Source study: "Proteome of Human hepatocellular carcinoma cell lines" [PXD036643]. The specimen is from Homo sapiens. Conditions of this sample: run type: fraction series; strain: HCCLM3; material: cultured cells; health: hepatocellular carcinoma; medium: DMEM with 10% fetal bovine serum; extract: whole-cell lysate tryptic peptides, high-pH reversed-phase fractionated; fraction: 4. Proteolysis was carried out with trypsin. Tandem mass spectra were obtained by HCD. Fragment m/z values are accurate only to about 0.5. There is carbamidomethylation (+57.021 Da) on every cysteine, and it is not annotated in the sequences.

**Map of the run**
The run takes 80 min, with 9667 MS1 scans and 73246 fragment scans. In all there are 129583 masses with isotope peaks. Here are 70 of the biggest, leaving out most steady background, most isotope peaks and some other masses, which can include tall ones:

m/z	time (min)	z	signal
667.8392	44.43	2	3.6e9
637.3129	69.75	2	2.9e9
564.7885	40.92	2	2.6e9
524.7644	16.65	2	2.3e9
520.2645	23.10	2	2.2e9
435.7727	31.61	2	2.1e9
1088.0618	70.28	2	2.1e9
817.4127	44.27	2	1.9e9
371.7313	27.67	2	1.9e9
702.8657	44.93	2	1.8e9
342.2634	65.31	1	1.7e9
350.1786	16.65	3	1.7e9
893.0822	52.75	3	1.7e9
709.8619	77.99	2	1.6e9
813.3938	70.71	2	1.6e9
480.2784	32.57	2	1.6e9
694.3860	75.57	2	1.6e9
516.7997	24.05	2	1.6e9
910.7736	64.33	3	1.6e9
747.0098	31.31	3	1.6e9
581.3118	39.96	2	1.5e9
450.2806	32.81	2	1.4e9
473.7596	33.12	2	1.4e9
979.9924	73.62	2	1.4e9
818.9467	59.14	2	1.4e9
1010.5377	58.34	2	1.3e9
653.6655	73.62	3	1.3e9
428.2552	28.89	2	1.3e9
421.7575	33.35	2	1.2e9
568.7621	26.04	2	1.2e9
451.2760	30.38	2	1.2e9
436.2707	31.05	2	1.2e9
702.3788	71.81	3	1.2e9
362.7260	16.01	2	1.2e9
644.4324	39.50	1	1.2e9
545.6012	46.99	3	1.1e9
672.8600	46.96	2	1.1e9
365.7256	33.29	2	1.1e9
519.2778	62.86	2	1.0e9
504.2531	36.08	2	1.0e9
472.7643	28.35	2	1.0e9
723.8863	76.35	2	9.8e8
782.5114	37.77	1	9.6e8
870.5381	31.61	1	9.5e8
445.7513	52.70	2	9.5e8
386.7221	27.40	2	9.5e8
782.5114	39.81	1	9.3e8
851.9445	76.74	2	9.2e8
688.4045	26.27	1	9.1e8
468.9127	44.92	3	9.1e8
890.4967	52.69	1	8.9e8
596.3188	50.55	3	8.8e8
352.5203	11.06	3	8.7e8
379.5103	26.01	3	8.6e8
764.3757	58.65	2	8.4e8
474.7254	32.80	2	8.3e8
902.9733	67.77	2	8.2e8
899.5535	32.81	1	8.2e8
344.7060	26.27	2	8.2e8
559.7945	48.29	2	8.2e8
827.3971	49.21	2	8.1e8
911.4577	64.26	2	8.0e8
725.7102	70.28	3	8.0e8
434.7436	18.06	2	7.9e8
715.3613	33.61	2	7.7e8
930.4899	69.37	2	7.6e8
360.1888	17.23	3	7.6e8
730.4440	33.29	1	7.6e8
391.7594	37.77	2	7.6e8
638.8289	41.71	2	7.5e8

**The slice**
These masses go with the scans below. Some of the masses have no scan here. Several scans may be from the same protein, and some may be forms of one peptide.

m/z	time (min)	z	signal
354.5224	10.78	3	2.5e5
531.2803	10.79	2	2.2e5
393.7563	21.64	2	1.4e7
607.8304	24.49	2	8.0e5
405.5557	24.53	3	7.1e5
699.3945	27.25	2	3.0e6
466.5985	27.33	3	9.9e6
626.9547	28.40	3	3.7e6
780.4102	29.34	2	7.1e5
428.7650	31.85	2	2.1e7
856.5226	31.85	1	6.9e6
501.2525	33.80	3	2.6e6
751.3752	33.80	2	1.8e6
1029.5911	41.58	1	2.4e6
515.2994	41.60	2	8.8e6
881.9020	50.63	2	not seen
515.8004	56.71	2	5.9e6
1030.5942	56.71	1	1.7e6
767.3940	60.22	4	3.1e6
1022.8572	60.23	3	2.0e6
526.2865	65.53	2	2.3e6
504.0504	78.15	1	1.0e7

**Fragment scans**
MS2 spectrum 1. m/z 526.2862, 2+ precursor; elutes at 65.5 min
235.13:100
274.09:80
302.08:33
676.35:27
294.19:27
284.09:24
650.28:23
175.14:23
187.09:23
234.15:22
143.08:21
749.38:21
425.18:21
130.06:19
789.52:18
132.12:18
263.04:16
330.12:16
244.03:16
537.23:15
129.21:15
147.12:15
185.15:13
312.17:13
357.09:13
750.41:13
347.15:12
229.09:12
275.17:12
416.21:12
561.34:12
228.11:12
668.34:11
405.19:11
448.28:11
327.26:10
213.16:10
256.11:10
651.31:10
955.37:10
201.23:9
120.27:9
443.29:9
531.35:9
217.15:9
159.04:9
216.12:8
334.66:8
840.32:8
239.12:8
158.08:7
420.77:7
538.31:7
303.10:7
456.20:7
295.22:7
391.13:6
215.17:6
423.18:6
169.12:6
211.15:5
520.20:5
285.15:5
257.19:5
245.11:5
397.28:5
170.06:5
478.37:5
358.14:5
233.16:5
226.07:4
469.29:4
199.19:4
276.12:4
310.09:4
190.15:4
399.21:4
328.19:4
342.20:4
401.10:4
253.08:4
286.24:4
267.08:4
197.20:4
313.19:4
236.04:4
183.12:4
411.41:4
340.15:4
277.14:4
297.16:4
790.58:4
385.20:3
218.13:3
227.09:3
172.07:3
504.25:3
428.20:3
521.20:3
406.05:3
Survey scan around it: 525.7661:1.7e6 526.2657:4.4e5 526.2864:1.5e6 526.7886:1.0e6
Assignments: 235.13 (a2) | 676.35 (y6) | 234.15 (y2) | 130.06 (y1-NH3) | 789.52 (y7) | 263.04 (b2) | 147.12 (y1) | 347.15 (y3) | 561.34 (y5) | 448.28 (y4) | 217.15 (y2-NH3) | 790.58 (y7+i)
Likeliest peptide: DFIDLTLSK
Confidence in the match: firm

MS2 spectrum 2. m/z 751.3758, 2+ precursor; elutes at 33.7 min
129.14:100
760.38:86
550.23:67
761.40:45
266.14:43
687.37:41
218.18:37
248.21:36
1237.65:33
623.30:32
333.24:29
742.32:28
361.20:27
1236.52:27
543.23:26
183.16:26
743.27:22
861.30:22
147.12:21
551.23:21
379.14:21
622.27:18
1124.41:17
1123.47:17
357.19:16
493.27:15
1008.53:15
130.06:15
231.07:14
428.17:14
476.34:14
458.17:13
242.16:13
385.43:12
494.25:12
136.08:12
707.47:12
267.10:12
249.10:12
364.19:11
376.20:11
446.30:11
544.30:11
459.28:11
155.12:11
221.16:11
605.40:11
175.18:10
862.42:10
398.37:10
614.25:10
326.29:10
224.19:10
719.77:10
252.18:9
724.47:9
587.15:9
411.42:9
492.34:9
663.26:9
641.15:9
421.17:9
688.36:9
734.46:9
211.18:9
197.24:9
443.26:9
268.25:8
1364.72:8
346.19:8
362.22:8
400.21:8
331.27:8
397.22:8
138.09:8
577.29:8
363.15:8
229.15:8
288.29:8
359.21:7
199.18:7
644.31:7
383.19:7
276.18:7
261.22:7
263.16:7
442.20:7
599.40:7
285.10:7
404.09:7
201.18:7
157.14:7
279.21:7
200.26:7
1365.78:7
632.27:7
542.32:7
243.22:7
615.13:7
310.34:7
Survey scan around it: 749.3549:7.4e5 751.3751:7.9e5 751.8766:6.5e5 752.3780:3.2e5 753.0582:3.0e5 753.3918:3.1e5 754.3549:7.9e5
Assignments: 129.14 (y1-H2O) | 760.38 (y7) | 550.23 (y5) | 761.40 (y7+i) | 266.14 (b2) | 218.18 (y2) | 248.21 (b2-H2O) | 623.30 (b5-H2O) | 333.24 (y3) | 361.20 (b3-H2O) | 1236.52 (y11) | 861.30 (y8) | 147.12 (y1) | 551.23 (y5+i) | 379.14 (b3) | 1123.47 (y10) | 493.27 (y4) | 1008.53 (y9) | 476.34 (b4-H2O) | 862.42 (y8+i) | 724.47 (b6-H2O) | 663.26 (y6) | 641.15 (b5) | 1364.72 (y12) | 201.18 (y2-NH3) | 1365.78 (y12+i)
Likeliest peptide: HKLDFTPIGCDAK
Confidence in the match: firm

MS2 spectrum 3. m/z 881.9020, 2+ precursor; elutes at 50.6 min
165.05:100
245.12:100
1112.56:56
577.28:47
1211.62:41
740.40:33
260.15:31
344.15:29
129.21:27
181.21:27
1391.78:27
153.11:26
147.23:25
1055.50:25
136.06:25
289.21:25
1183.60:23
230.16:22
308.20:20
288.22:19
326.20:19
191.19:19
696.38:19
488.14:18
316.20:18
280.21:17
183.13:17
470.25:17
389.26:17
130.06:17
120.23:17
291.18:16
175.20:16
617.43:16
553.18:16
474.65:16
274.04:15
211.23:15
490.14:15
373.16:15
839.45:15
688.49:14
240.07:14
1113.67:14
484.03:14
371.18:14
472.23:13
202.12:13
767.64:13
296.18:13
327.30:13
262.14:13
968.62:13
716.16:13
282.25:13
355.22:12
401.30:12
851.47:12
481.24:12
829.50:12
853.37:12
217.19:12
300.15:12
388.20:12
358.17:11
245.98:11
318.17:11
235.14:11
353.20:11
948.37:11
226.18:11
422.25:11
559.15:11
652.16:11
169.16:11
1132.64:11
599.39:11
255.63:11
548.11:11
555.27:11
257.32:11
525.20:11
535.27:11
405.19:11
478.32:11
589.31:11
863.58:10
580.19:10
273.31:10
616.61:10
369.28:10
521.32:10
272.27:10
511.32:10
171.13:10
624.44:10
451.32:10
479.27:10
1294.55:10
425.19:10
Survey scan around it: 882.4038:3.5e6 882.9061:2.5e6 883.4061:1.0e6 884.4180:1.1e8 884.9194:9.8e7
Assignments: 1112.56 (y10) | 577.28 (y5) | 1211.62 (y11) | 740.40 (y6) | 260.15 (y2) | 147.23 (y1) | 1055.50 (y9) | 136.06 (imm(Y)) | 308.20 (b2) | 280.21 (a2) | 389.26 (y3) | 839.45 (y7) | 1113.67 (y10+i) | 968.62 (y8) | 405.19 (b3)
Likeliest peptide: FCPM[+15.9949]VGSEVYSTEIK
Confidence in the match: firm

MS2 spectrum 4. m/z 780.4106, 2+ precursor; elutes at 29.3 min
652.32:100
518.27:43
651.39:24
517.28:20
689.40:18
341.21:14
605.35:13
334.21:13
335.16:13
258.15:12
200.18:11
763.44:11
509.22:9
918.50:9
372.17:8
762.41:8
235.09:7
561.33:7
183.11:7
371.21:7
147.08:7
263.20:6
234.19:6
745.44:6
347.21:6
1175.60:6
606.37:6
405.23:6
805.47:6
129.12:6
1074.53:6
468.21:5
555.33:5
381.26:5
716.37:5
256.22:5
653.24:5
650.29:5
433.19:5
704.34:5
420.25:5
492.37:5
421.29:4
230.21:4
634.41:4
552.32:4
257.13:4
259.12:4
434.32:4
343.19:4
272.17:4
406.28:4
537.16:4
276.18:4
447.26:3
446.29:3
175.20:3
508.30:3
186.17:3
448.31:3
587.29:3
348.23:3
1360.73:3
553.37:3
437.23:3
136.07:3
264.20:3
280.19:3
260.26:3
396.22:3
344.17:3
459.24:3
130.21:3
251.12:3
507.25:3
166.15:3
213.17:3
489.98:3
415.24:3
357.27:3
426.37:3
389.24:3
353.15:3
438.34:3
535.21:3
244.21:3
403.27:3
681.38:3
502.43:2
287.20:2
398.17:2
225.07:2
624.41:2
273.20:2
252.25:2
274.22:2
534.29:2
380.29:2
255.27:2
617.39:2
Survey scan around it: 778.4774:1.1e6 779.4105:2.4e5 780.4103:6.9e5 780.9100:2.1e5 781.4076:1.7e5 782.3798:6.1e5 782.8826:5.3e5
Assignments: 652.32 (y12(2+)) | 605.35 (y5) | 200.18 (b2) | 509.22 (y9(2+)) | 918.50 (y8) | 183.11 (b2-NH3) | 147.08 (y1) | 1175.60 (y11) | 606.37 (y5+i) | 805.47 (y7) | 129.12 (y1-H2O) | 381.26 (y3) | 704.34 (y6) | 587.29 (y5-H2O) | 1360.73 (y13) | 136.07 (imm(Y)) | 357.27 (a4) | 624.41 (b7-H2O)
Likeliest peptide: AQGQTGVLTVHSYAK
Confidence in the match: firm

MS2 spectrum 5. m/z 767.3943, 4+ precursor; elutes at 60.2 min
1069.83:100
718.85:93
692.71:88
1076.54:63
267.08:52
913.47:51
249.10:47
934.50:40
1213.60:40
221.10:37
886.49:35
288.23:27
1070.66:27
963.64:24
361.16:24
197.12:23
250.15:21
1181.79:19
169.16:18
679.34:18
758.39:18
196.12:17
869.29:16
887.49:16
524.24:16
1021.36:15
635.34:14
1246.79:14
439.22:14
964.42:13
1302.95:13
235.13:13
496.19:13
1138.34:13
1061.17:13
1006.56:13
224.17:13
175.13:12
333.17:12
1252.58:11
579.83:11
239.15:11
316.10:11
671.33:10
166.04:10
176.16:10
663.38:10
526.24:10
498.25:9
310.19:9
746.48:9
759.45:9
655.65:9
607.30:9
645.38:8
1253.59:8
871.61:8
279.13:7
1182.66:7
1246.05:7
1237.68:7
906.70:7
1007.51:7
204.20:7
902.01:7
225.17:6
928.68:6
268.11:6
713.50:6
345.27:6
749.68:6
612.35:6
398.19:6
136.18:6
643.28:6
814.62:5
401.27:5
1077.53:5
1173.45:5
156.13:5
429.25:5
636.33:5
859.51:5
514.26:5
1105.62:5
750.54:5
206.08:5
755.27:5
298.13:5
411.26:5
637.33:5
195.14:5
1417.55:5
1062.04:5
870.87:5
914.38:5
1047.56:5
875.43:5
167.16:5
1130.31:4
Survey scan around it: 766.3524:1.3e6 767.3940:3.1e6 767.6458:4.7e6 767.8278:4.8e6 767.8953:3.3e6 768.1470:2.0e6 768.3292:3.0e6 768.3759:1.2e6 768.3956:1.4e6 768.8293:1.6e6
Assignments: 1069.83 (y18(2+)) | 692.71 (y11(2+)) | 267.08 (b2) | 249.10 (b2-H2O) | 934.50 (y24(3+)) | 886.49 (y7) | 288.23 (y2) | 963.64 (y16(2+)) | 1181.79 (y20(2+)) | 758.39 (y6) | 887.49 (y7+i) | 1021.36 (y17(2+)) | 1302.95 (y22(2+)) | 496.19 (y4-H2O) | 1138.34 (y19(2+)) | 175.13 (y1) | 239.15 (a2) | 759.45 (y6+i) | 1246.05 (y21(2+)) | 906.70 (y15(2+)) | 643.28 (y5-H2O) | 814.62 (y13(2+)) | 514.26 (y4) | 870.87 (y14(2+))
Likeliest peptide: EHPVIESHPDNALEDLRLDKPFPELR
Confidence in the match: firm

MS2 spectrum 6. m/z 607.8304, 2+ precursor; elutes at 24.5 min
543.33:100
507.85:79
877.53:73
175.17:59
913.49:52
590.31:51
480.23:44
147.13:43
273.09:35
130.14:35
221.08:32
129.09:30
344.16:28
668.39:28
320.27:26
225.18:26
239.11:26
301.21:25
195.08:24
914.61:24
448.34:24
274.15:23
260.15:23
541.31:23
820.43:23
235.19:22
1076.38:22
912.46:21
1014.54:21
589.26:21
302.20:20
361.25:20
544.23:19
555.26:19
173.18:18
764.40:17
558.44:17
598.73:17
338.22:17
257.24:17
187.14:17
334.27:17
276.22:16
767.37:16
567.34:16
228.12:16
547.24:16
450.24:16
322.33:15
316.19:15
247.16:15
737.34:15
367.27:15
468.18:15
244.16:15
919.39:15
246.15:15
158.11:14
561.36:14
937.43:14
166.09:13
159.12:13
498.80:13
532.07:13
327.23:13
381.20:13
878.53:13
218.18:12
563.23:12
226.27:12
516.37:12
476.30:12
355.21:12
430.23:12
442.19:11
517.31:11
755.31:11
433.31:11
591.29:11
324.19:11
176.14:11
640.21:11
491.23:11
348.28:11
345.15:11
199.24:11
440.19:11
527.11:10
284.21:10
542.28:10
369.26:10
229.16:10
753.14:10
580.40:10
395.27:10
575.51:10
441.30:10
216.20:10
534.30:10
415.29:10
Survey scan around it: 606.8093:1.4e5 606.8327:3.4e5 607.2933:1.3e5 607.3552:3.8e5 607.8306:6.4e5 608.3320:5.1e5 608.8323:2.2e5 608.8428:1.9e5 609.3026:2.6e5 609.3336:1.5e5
Assignments: 507.85 (y9(2+)) | 877.53 (y8) | 147.13 (y1) | 130.14 (y1-NH3) | 129.09 (y1-H2O) | 668.39 (b6) | 320.27 (b3-H2O) | 448.34 (y4) | 260.15 (y2) | 820.43 (y7) | 1014.54 (y9) | 361.25 (y3) | 555.26 (b5) | 173.18 (a2) | 558.44 (y10(2+)) | 338.22 (b3) | 767.37 (b7) | 367.27 (a4) | 878.53 (y8+i) | 395.27 (b4)
Likeliest peptide: VTHGCIVSTIK
Confidence in the match: firm

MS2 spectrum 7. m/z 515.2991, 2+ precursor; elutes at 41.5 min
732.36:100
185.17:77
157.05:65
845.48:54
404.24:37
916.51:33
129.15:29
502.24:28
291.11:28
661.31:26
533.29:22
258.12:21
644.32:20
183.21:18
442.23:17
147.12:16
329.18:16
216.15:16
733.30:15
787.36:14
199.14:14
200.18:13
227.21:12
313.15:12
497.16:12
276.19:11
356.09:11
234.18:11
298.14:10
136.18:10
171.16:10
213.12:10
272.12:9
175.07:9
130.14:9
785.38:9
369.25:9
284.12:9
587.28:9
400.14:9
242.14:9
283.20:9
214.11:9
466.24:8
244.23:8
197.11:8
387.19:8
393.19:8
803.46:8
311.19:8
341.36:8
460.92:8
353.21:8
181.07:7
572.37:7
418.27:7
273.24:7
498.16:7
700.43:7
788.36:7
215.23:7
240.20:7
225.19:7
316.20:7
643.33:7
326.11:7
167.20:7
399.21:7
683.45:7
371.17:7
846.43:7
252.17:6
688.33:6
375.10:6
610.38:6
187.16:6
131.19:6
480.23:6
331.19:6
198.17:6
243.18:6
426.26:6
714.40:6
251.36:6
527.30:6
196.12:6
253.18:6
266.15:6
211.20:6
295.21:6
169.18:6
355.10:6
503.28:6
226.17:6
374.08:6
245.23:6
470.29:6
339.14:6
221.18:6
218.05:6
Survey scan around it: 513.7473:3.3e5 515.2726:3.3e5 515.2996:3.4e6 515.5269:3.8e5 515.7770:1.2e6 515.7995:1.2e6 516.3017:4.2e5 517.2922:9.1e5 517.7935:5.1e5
Assignments: 732.36 (y7) | 185.17 (b2) | 157.05 (a2) | 845.48 (y8) | 404.24 (y4) | 916.51 (y9) | 129.15 (y1-H2O) | 291.11 (y3) | 661.31 (y6) | 533.29 (y5) | 644.32 (y6-NH3) | 147.12 (y1) | 216.15 (y2-H2O) | 733.30 (y7+i) | 497.16 (b5) | 234.18 (y2) | 298.14 (b3) | 369.25 (b4) | 387.19 (y4-NH3) | 643.33 (y6-H2O) | 167.20 (b2-H2O) | 846.43 (y8+i) | 480.23 (b5-NH3) | 331.19 (y6(2+)) | 714.40 (y7-H2O)
Likeliest peptide: LAIAQELGSK
Confidence in the match: firm

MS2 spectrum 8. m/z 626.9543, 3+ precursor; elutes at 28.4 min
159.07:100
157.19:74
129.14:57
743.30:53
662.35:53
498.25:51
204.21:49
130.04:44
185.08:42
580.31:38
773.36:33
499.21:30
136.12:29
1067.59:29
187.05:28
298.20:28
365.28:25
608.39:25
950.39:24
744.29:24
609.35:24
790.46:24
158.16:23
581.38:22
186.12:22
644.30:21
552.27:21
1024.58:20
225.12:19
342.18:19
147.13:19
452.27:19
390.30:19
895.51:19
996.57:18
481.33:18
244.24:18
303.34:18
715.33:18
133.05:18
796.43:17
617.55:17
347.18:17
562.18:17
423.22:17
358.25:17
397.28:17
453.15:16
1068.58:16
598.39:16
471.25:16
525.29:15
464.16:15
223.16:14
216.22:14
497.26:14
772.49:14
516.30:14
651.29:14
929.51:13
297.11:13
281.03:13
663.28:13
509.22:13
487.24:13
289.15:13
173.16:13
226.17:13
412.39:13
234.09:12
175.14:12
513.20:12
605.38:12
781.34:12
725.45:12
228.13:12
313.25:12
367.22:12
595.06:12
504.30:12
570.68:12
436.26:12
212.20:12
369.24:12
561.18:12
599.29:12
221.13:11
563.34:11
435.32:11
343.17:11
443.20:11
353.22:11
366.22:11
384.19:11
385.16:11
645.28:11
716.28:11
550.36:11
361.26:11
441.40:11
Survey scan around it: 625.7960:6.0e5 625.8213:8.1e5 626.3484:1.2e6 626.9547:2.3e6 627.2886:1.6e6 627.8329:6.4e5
Assignments: 159.07 (imm(W)) | 129.14 (y1-H2O) | 743.30 (b7) | 662.35 (y7) | 204.21 (y2) | 580.31 (b6) | 136.12 (imm(Y)) | 365.28 (b3) | 950.39 (y9) | 744.29 (b7+i) | 790.46 (y8) | 147.13 (y1) | 452.27 (b4) | 390.30 (y4) | 303.34 (y3 or y6(2+)) | 347.18 (b3-H2O) | 929.51 (b8) | 663.28 (y7+i) | 509.22 (b5) | 605.38 (y6) | 228.13 (b2) | 504.30 (y5)
Likeliest peptide: VQHSGAYWCQGTNSVGK
Confidence in the match: firm

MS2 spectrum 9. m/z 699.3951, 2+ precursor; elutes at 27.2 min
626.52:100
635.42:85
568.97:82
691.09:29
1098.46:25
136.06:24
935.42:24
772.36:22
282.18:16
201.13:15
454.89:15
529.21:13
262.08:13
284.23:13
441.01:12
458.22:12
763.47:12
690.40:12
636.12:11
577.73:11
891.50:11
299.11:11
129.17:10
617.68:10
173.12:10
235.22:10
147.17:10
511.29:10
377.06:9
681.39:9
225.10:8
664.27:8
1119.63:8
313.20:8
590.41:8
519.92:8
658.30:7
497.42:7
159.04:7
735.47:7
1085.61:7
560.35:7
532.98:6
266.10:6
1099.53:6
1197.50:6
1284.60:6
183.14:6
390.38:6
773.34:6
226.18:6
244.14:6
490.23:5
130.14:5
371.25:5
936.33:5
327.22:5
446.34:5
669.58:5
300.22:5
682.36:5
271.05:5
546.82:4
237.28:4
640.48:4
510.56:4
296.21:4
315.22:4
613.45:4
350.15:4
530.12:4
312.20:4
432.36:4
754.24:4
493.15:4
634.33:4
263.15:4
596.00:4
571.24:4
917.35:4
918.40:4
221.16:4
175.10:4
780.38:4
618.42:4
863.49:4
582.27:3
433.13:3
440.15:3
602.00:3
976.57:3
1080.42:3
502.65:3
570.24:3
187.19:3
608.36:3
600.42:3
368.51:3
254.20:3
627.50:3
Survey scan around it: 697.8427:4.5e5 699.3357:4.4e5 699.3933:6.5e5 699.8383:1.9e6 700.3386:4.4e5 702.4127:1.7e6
Assignments: 626.52 (b11(2+)) | 568.97 (b10(2+)) | 454.89 (b8(2+)) | 262.08 (y2) | 763.47 (b7-NH3) | 690.40 (prec-H2O(2+)) | 891.50 (b8-NH3) | 129.17 (a1 or y1-H2O) | 147.17 (y1) | 511.29 (b4) | 377.06 (y3) | 681.39 (b6) | 664.27 (b6-NH3) | 1119.63 (b10-NH3) | 313.20 (b2) | 1085.61 (y10) | 244.14 (y2-H2O) | 490.23 (y4) | 682.36 (b6+i) | 296.21 (b2-NH3) | 780.38 (b7) | 618.42 (y5)
Likeliest peptide: RRPTLGVQLDDK
Confidence in the match: firm

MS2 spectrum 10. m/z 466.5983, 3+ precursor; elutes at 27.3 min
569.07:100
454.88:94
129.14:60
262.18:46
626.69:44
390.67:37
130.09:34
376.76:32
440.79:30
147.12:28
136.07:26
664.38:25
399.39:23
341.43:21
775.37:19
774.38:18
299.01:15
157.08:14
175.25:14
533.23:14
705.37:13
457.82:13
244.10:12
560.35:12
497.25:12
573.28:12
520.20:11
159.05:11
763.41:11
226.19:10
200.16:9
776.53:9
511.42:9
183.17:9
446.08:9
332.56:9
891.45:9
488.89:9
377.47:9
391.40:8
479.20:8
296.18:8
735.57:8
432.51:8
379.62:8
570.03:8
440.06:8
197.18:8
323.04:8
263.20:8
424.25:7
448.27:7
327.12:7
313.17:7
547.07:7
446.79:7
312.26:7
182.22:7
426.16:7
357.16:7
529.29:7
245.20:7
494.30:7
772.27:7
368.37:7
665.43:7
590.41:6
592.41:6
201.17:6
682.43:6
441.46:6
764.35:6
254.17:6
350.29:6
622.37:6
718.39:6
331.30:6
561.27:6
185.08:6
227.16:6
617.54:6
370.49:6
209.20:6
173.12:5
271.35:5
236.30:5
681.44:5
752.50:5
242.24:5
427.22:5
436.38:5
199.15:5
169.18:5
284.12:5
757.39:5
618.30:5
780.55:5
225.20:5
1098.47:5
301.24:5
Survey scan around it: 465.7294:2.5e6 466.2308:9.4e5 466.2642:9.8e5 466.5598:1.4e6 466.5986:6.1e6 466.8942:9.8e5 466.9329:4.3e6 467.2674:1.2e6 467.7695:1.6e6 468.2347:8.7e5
Same neutral mass as scan 9, at another charge and at about the same time. The peaks in common include that scan's b2, b6, b7, b8(2+), b10(2+), b11(2+), y1 and y2.
Assignments: 569.07 (b10(2+)) | 454.88 (b8(2+)) | 129.14 (a1 or y1-H2O) | 262.18 (y2) | 626.69 (b11(2+)) | 390.67 (b7(2+)) | 147.12 (y1) | 341.43 (b6(2+) or b9(3+)) | 774.38 (y7) | 157.08 (b2(2+)) | 244.10 (y2-H2O) | 511.42 (b9(2+) or b4) | 296.18 (b2-NH3) | 313.17 (b2) | 494.30 (b4-NH3) | 681.44 (b6) | 780.55 (b7)
Likeliest peptide: RRPTLGVQLDDK
Confidence in the match: firm

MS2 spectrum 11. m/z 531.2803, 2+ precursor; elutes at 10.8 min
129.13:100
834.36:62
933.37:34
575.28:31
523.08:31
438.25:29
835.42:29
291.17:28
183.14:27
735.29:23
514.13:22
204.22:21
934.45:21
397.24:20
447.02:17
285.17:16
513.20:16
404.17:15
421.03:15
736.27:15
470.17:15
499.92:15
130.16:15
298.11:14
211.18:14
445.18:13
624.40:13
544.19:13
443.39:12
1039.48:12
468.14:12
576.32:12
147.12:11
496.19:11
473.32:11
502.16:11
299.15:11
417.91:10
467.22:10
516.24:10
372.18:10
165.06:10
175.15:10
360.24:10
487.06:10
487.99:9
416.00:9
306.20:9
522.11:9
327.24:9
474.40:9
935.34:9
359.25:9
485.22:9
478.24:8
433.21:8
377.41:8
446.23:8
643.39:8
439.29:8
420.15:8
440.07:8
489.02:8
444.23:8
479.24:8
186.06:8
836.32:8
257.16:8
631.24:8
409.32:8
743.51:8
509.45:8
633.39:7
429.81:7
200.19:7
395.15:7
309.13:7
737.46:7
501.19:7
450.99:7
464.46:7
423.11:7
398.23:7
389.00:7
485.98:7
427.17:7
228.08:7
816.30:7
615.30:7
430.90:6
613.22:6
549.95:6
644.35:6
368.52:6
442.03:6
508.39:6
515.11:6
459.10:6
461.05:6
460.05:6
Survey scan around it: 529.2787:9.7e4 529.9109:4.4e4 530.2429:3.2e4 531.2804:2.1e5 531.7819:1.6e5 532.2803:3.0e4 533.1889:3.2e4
Assignments: 129.13 (y1-H2O) | 834.36 (y7) | 933.37 (y8) | 575.28 (y5) | 523.08 (prec-NH3(2+)) | 438.25 (y4) | 835.42 (y7+i) | 291.17 (y3) | 735.29 (y6) | 204.22 (y2) | 934.45 (y8+i) | 211.18 (b2-NH3) | 624.40 (b5) | 576.32 (y5+i) | 147.12 (y1) | 417.91 (y7(2+)) | 467.22 (y8(2+)) | 522.11 (prec-H2O(2+)) | 327.24 (b3) | 439.29 (y4+i) | 420.15 (y4-H2O) | 186.06 (y2-H2O) | 200.19 (a2) | 309.13 (b3-H2O) | 228.08 (b2) | 816.30 (y7-H2O)
Likeliest peptide: KVVCHFSGK
Confidence in the match: firm

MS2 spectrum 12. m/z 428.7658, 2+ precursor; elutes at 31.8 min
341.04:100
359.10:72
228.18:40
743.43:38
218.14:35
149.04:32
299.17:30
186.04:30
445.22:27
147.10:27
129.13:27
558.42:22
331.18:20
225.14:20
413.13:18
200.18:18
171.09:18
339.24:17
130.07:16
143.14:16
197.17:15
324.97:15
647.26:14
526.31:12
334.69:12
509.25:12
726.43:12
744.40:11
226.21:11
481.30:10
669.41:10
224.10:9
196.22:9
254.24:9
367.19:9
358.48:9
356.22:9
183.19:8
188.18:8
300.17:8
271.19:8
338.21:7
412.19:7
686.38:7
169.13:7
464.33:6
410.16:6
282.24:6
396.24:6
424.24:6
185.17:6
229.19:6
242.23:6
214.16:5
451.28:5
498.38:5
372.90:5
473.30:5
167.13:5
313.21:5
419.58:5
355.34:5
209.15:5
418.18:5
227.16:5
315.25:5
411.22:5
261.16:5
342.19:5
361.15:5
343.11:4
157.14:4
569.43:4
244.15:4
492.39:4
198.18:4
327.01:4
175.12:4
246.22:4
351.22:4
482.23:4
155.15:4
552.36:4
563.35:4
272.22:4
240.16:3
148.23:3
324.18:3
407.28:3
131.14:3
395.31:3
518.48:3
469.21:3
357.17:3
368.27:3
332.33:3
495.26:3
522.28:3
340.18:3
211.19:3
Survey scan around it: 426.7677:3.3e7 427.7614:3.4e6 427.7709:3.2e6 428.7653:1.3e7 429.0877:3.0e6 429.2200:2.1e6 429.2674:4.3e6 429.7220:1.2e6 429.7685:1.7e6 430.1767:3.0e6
Assignments: 743.43 (y7) | 218.14 (y2) | 299.17 (b3) | 445.22 (y4) | 147.10 (y1) | 129.13 (y1-H2O) | 558.42 (y5) | 331.18 (y3) | 200.18 (y2-H2O) | 171.09 (b2) | 143.14 (a2) | 526.31 (b5) | 509.25 (b5-NH3) | 726.43 (y7-NH3) | 744.40 (y7+i) | 669.41 (y6-NH3) | 271.19 (a3) | 412.19 (b4) | 686.38 (y6) | 313.21 (y3-H2O)
Likeliest peptide: LGQINIAK
Confidence in the match: firm

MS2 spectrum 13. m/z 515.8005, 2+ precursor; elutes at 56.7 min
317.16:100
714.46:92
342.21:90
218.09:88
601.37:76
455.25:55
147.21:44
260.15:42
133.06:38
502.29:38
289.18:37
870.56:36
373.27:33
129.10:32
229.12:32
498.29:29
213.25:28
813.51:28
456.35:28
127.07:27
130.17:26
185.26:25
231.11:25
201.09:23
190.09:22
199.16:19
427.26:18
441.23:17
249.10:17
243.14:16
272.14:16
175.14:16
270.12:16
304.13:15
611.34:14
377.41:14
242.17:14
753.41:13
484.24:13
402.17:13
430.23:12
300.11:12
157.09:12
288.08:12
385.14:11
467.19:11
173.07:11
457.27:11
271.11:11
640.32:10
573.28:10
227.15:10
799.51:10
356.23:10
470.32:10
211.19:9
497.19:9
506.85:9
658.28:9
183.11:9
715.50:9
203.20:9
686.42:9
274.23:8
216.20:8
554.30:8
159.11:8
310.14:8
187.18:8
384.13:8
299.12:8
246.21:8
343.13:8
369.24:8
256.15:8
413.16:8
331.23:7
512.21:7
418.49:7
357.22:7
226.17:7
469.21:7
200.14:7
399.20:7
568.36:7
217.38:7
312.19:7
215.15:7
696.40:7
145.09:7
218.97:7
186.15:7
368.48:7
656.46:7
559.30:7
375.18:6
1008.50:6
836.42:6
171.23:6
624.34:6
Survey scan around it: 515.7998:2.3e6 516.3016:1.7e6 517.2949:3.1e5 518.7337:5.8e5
Assignments: 317.16 (b3) | 714.46 (y6) | 218.09 (b2) | 601.37 (y5) | 147.21 (y1) | 260.15 (y2) | 133.06 (a1) | 502.29 (y4) | 289.18 (a3) | 870.56 (y8) | 373.27 (y3) | 129.10 (y1-H2O) | 813.51 (y7) | 190.09 (a2) | 242.17 (y2-H2O) | 753.41 (b7-H2O) | 430.23 (b4) | 640.32 (b6-H2O) | 356.23 (y3-NH3) | 506.85 (prec-H2O(2+)) | 658.28 (b6) | 715.50 (y6+i) | 299.12 (b3-H2O) | 696.40 (y6-H2O)
Likeliest peptide: CGVIVELIK
Confidence in the match: firm

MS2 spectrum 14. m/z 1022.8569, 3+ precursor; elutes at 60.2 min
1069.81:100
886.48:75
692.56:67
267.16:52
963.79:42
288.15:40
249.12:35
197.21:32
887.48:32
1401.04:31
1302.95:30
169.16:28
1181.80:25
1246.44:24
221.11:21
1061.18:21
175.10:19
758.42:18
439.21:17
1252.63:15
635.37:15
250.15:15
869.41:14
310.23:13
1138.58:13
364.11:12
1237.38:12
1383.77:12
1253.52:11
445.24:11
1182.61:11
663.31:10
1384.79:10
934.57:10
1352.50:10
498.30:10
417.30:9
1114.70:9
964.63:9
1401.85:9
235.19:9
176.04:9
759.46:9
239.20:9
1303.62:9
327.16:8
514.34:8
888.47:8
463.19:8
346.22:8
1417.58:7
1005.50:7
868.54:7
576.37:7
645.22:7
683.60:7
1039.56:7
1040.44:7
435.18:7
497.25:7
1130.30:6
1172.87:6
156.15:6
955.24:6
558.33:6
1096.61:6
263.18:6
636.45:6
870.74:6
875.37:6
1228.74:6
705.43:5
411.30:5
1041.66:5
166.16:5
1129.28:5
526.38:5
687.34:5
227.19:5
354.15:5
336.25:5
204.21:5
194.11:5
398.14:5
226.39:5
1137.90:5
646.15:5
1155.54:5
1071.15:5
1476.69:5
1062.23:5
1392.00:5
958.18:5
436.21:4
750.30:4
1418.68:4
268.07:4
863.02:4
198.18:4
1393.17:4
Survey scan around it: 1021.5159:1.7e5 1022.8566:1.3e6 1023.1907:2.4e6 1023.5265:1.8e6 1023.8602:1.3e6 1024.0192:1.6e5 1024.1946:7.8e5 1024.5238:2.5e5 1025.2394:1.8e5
The same neutral mass as scan 5, at another charge and at about the same time. The peaks in common include scan 5's y7, y11(2+), y16(2+), y18(2+), y19(2+), y20(2+), y21(2+) and y22(2+).
Assignments: 1069.81 (y18(2+)) | 886.48 (y7) | 692.56 (y11(2+)) | 267.16 (b2) | 963.79 (y16(2+)) | 288.15 (y2) | 249.12 (b2-H2O) | 887.48 (y7+i) | 1401.04 (y24(2+)) | 1302.95 (y22(2+)) | 1181.80 (y20(2+)) | 1246.44 (y21(2+)) | 175.10 (y1) | 758.42 (y6) | 1252.63 (y10-H2O) | 1138.58 (y19(2+)) | 364.11 (b3) | 1383.77 (y11) | 1253.52 (y10-H2O+i) | 445.24 (b4-H2O) | 1384.79 (y11+i) | 1352.50 (y23(2+)) | 417.30 (y3) | 1114.70 (y9) | 759.46 (y6+i) | 514.34 (y4) | 463.19 (b4) | 346.22 (b3-H2O) | 868.54 (y7-H2O) | 576.37 (b5) | 435.18 (a4) | 497.25 (y4-NH3) | 1096.61 (y9-H2O) | 705.43 (b6) | 687.34 (b6-H2O)
Likeliest peptide: EHPVIESHPDNALEDLRLDKPFPELR
Confidence in the match: firm

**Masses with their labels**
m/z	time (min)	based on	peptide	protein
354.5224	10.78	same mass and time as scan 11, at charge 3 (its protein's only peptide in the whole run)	KVVCHFSGK	CRIM1 (rests on one peptide)
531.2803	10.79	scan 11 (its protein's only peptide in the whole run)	KVVCHFSGK	CRIM1 (rests on one peptide)
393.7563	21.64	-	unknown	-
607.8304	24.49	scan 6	VTHGCIVSTIK	SLMAP
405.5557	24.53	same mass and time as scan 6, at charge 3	VTHGCIVSTIK	SLMAP
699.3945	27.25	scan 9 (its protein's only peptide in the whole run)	RRPTLGVQLDDK	THOC5 (rests on one peptide)
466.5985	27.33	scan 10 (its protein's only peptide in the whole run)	RRPTLGVQLDDK	THOC5 (rests on one peptide)
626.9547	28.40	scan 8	VQHSGAYWCQGTNSVGK	CD22
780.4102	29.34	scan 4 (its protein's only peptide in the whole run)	AQGQTGVLTVHSYAK	KDM4A (rests on one peptide)
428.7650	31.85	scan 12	LGQINIAK	GTPBP4
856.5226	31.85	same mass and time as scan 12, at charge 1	LGQINIAK	GTPBP4
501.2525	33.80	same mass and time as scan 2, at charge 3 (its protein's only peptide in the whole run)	HKLDFTPIGCDAK	AHR (rests on one peptide)
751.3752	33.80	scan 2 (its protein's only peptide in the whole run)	HKLDFTPIGCDAK	AHR (rests on one peptide)
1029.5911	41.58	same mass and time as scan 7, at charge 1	LAIAQELGSK	RUVBL1
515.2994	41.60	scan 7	LAIAQELGSK	RUVBL1
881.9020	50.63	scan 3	FCPM[+15.9949]VGSEVYSTEIK	RUVBL1
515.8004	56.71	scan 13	CGVIVELIK	RUVBL1
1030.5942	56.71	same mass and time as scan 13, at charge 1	CGVIVELIK	RUVBL1
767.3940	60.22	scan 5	EHPVIESHPDNALEDLRLDKPFPELR	NAE1
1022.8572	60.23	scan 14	EHPVIESHPDNALEDLRLDKPFPELR	NAE1
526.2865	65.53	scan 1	DFIDLTLSK	GTPBP4
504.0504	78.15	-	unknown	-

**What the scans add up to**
- Scans 1 and 12: 2 peptides of GTP-binding protein 4 (GTPBP4, Q9BZE4). These scans cover residues 17-25 and 96-103 of its 634 residues.
- Scans 3, 7 and 13: 3 peptides of RuvB-like 1 (RUVBL1, Q9Y265). These scans cover residues 49-57, 81-90 and 93-107 of its 456 residues.